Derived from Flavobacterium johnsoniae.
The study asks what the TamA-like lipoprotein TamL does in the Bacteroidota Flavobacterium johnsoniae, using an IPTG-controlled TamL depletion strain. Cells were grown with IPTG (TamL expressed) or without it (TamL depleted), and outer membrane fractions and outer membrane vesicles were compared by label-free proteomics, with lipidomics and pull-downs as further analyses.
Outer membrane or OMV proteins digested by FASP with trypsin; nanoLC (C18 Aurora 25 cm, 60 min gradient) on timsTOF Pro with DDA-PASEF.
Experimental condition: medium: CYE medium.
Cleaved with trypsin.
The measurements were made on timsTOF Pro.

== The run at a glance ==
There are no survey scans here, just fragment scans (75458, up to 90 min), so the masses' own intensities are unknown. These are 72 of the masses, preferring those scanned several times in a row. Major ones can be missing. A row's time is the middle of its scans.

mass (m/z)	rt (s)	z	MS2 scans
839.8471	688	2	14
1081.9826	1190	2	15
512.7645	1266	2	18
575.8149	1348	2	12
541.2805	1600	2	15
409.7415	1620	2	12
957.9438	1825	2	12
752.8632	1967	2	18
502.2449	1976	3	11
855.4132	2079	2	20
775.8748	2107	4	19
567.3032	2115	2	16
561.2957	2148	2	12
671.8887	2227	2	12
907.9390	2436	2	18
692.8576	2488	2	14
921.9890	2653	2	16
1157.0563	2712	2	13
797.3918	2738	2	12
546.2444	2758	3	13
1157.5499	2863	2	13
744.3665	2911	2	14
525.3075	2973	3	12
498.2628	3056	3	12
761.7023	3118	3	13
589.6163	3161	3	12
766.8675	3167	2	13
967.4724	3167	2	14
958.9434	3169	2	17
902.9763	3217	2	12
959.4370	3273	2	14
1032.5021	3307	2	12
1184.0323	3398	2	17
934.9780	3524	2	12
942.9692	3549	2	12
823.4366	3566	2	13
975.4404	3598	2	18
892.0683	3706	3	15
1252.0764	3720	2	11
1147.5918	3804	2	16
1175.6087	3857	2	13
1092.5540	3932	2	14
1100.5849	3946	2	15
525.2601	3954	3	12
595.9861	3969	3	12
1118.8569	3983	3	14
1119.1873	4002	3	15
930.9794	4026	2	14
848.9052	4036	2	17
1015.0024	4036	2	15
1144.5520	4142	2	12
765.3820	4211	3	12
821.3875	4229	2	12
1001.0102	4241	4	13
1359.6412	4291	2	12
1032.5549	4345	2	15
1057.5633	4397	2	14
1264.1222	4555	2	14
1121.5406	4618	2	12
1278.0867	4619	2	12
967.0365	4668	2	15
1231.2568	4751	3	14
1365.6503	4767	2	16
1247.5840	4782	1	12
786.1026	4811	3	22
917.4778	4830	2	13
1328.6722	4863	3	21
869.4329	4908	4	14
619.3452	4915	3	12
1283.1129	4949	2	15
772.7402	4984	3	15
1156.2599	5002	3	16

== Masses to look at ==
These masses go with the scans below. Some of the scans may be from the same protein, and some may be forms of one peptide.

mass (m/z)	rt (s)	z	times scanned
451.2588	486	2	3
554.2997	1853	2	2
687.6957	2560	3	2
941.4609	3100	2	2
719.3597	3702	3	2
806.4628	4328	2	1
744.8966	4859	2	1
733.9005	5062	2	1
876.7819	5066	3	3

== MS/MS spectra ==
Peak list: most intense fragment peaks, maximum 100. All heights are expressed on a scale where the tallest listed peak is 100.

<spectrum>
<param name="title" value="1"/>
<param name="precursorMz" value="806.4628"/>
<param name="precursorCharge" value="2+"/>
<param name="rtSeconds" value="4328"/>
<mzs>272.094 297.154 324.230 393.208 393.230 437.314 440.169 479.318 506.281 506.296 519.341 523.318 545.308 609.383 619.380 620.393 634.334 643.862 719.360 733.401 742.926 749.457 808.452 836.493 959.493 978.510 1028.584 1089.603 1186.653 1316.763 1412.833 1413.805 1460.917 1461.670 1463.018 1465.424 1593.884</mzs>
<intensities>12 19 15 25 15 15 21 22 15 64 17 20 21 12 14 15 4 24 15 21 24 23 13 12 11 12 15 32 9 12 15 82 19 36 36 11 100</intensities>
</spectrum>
Peaks accounted for: 519.341 = y4, 1089.603 = y9, 545.308 = y9 2+, 1412.833 = y12, 297.154 = b3, 523.318 = b5, 836.493 = b8, 733.401 = b13 2+, 959.493 = y8-NH3, 393.208 = b4-NH3, 506.296 = b5-NH3, 619.380 = b6-NH3, 324.230 = internal PII, 437.314 = internal PIII
Putative peptide: QAPIIIEAQEMLKK
P(correct): 90%
Runners-up: none
From: Arginine--tRNA ligase (argS, A5FND6)

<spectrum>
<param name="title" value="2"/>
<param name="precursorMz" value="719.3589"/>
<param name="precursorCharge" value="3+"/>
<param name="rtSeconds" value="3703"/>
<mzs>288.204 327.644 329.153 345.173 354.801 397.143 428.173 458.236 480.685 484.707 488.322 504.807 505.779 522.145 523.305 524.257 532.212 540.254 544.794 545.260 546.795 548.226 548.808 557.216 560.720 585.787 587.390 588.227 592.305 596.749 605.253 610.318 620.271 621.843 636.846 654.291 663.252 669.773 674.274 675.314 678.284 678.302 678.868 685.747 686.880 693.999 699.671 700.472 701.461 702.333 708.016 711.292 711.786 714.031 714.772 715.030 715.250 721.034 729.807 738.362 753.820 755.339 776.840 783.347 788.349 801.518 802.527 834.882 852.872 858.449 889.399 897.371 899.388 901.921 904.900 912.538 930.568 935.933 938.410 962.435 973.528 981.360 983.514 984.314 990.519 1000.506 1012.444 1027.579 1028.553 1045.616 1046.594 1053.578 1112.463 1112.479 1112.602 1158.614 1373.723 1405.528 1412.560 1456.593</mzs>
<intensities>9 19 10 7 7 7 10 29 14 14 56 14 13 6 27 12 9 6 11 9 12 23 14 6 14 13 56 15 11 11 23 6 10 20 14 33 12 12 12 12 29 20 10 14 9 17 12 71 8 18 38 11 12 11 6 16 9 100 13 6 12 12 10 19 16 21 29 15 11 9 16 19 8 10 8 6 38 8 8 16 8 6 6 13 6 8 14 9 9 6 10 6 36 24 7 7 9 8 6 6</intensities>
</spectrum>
Peaks accounted for: 288.204 = y2, 488.322 = y4, 587.390 = y5, 700.472 = y6, 801.518 = y7, 930.568 = y8, 1373.723 = y12, 1000.506 = y18 2+, 329.153 = b3, 540.254 = b5, 654.291 = b6, 783.347 = b7, 897.371 = b8, 1112.479 = b10, 678.284 = b12 2+, 1456.593 = b13, 834.882 = b15 2+, 912.538 = y8-H2O, 1027.579 = y9-NH3, 621.843 = y11-NH3 2+, 678.868 = y12-NH3 2+, 548.226 = b10-NH3 2+, 605.253 = b11-NH3 2+, 669.773 = b12-NH3 2+, 776.840 = b14-NH3 2+
Putative peptide: RGDNPNENNTNETLVSILR
P(correct): 99%
Runners-up: none
From: Peptidyl-dipeptidase Dcp Metallo peptidase. MEROPS family M03A (SAMN05444388_101320, A0A1M5GA07)

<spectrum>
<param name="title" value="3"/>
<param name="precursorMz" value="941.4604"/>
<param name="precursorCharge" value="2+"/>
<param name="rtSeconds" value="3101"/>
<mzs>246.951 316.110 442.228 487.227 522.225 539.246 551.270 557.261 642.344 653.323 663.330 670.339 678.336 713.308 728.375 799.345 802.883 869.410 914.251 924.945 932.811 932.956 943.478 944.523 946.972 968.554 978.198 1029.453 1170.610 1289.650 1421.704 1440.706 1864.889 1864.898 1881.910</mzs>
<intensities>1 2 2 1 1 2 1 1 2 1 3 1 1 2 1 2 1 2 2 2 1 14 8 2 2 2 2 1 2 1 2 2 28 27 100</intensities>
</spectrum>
Peaks accounted for: 799.345 = y7, 663.330 = y12 2+, 1440.706 = y13, 442.228 = b4, 557.261 = b5, 670.339 = b6, 968.554 = b9, 1170.610 = b11, 539.246 = b5-H2O, 653.323 = b6-NH3, 642.344 = a6, 932.956 = precursor-NH3 2+, 1881.910 = precursor
Putative peptide: QIAEDLGKLDSYSADEK
P(correct): 90%
Runners-up: none
From: Arginine--tRNA ligase (argS, A5FND6)

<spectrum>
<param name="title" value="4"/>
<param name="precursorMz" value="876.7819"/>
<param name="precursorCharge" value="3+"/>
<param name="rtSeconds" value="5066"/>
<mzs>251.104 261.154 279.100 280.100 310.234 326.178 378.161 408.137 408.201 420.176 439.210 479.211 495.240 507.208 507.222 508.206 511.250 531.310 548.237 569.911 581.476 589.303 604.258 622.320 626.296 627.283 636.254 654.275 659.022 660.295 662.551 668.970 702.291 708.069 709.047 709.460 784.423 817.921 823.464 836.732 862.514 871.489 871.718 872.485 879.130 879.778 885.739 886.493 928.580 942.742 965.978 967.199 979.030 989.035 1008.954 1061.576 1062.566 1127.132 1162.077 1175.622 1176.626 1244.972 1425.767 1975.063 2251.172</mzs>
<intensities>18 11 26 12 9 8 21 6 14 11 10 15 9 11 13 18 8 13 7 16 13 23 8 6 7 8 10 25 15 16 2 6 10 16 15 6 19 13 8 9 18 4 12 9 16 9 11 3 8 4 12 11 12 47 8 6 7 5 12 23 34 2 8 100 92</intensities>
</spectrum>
Peaks accounted for: 261.154 = y2, 871.489 = y8, 1975.063 = y17, 1061.576 = y18 2+, 2251.172 = y19, 1175.622 = y20 2+, 279.100 = b2, 378.161 = b3, 507.208 = b4, 654.275 = b5, 979.030 = y17-H2O 2+, 251.104 = a2, 479.211 = a4
Putative peptide: DYVEFPSQLLEHWLATPEVLNK
P(correct): 90%
Runners-up: none
From: Peptidyl-dipeptidase Dcp Metallo peptidase. MEROPS family M03A (SAMN05444388_101320, A0A1M5GA07)

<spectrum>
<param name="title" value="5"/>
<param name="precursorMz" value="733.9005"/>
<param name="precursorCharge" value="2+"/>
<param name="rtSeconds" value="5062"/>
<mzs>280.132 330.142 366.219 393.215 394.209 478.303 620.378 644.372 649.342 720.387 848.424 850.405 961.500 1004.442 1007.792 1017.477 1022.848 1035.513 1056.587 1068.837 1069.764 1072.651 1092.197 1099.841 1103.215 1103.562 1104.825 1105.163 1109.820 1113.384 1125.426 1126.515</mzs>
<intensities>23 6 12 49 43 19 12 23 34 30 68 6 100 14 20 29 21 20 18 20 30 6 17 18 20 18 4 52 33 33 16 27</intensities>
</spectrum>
Peaks accounted for: 848.424 = y7, 961.500 = y8, 280.132 = b3, 393.215 = b4, 1056.587 = y9-H2O
Putative peptide: [Gln->pyro-Glu]-QAPIIIEAQEMLK
P(correct): 90%
Runners-up: none
From: Arginine--tRNA ligase (argS, A5FND6)

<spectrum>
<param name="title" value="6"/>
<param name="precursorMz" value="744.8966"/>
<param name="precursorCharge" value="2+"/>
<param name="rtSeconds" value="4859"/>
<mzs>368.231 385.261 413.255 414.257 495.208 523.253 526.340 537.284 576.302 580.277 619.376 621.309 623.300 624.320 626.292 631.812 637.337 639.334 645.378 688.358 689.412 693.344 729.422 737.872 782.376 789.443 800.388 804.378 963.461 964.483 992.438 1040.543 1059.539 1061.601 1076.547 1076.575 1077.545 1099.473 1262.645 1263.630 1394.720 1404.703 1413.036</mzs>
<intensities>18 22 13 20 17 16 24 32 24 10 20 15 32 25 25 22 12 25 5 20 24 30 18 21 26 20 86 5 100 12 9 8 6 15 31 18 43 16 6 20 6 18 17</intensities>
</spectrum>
Peaks accounted for: 637.337 = y5, 800.388 = y6, 963.461 = y7, 1076.547 = y8, 1262.645 = y9, 631.812 = y9 2+, 688.358 = y10 2+, 413.255 = b3, 526.340 = b4, 689.412 = b5, 782.376 = y6-H2O, 623.300 = y9-NH3 2+, 385.261 = a3
Putative peptide: LLWLYYTDFVR
P(correct): 99%
Runners-up: none
From: Peptidyl-dipeptidase Dcp Metallo peptidase. MEROPS family M03A (SAMN05444388_101320, A0A1M5GA07)

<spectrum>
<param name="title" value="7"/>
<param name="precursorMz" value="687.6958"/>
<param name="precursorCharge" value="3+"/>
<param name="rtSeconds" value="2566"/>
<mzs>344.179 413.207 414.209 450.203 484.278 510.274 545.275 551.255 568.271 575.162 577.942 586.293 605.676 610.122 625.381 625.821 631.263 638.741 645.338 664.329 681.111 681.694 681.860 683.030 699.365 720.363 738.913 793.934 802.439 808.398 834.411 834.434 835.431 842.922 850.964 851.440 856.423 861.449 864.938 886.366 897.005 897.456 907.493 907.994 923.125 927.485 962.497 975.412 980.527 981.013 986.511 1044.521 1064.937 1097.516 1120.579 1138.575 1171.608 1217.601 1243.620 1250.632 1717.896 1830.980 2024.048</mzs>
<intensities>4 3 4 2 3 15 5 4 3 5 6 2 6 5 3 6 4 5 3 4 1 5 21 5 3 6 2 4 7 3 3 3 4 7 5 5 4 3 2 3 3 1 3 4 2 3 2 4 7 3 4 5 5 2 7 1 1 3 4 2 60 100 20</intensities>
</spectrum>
Peaks accounted for: 834.411 = y7, 962.497 = y8, 510.274 = y9 2+, 1120.579 = y10, 681.860 = y12 2+, 802.439 = y14 2+, 1717.896 = y15, 1830.980 = y16, 980.527 = y17 2+, 344.179 = b3, 586.293 = b5, 699.365 = b6, 907.493 = y16-NH3 2+, 568.271 = b5-H2O, 720.363 = b13-H2O 2+, 681.694 = precursor-H2O 3+, 484.278 = internal QLIE, 907.994 = y16-NH3 2+ iso1
Putative peptide: TEINQLIETGKTEEEAKK
P(correct): 99%
Runners-up: none
From: Arginine--tRNA ligase (argS, A5FND6)

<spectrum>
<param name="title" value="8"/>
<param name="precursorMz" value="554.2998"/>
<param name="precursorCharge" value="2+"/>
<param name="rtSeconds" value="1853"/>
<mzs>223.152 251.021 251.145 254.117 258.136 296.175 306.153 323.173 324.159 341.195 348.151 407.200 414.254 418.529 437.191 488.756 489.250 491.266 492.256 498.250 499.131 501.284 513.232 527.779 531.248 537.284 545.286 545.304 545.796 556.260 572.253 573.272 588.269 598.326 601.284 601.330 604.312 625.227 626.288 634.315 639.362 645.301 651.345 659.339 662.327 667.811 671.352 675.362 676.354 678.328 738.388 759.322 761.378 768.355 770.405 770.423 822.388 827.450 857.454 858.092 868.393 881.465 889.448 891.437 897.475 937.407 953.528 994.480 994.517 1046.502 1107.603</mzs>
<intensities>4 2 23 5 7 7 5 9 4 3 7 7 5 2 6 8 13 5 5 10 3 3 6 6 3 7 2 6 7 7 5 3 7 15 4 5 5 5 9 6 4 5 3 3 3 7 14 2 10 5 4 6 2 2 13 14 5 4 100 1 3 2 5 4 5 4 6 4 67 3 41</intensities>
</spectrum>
Peaks accounted for: 671.352 = y5, 857.454 = y7, 994.517 = y8, 770.423 = b7, 491.266 = y4-NH3, 488.756 = y8-H2O 2+, 489.250 = y8-NH3 2+, 223.152 = a2, 545.304 = precursor-H2O 2+, 545.796 = precursor-NH3 2+
Putative peptide: IHSVYGIYR
P(correct): 95%
Runners-up: none
From: Peptidyl-dipeptidase Dcp Metallo peptidase. MEROPS family M03A (SAMN05444388_101320, A0A1M5GA07)

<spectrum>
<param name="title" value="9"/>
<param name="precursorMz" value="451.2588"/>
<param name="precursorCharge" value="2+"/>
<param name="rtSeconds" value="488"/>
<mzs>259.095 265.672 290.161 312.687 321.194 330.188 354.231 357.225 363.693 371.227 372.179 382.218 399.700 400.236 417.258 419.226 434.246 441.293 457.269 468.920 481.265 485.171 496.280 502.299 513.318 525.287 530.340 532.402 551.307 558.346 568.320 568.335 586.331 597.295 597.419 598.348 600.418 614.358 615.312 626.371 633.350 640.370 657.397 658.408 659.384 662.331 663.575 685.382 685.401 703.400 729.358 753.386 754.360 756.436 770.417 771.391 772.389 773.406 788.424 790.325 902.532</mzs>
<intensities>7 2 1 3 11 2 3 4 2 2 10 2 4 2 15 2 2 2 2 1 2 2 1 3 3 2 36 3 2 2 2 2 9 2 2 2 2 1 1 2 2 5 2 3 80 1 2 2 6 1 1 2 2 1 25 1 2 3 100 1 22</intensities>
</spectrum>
Peaks accounted for: 417.258 = y3, 530.340 = y4, 265.672 = y4 2+, 659.384 = y5, 788.424 = y6, 372.179 = b3, 400.236 = y3-NH3, 513.318 = y4-NH3, 321.194 = y5-H2O 2+, 770.417 = y6-H2O, 771.391 = y6-NH3, 259.095 = internal EE, 371.227 = internal ELK
Putative peptide: IEELKNR
P(correct): 90%
Runners-up: none
From: Protein translocase subunit SecY (secY, A0A1M7D911)

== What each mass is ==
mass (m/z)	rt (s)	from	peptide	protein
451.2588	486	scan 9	IEELKNR	secY
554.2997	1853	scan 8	IHSVYGIYR	Peptidyl-dipeptidase Dcp Metallo peptidase. MEROPS family M03A (A0A1M5GA07)
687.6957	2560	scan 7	TEINQLIETGKTEEEAKK	argS
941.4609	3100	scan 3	QIAEDLGKLDSYSADEK	argS
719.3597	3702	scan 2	RGDNPNENNTNETLVSILR	Peptidyl-dipeptidase Dcp Metallo peptidase. MEROPS family M03A (A0A1M5GA07)
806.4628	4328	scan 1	QAPIIIEAQEMLKK	argS
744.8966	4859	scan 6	LLWLYYTDFVR	Peptidyl-dipeptidase Dcp Metallo peptidase. MEROPS family M03A (A0A1M5GA07)
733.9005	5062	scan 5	[Gln->pyro-Glu]-QAPIIIEAQEMLK	argS
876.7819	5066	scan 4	DYVEFPSQLLEHWLATPEVLNK	Peptidyl-dipeptidase Dcp Metallo peptidase. MEROPS family M03A (A0A1M5GA07)

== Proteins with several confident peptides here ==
- Scans 1, 3, 5 and 7: 4 peptides of Arginine--tRNA ligase (argS, A5FND6). These scans cover residues 207-238 and 418-434 of its 592 residues.
- Scans 2, 4, 6 and 8: 4 peptides of Peptidyl-dipeptidase Dcp Metallo peptidase. MEROPS family M03A (SAMN05444388_101320, A0A1M5GA07). These scans cover residues 77-85, 140-150, 254-272 and 502-523 of its 687 residues.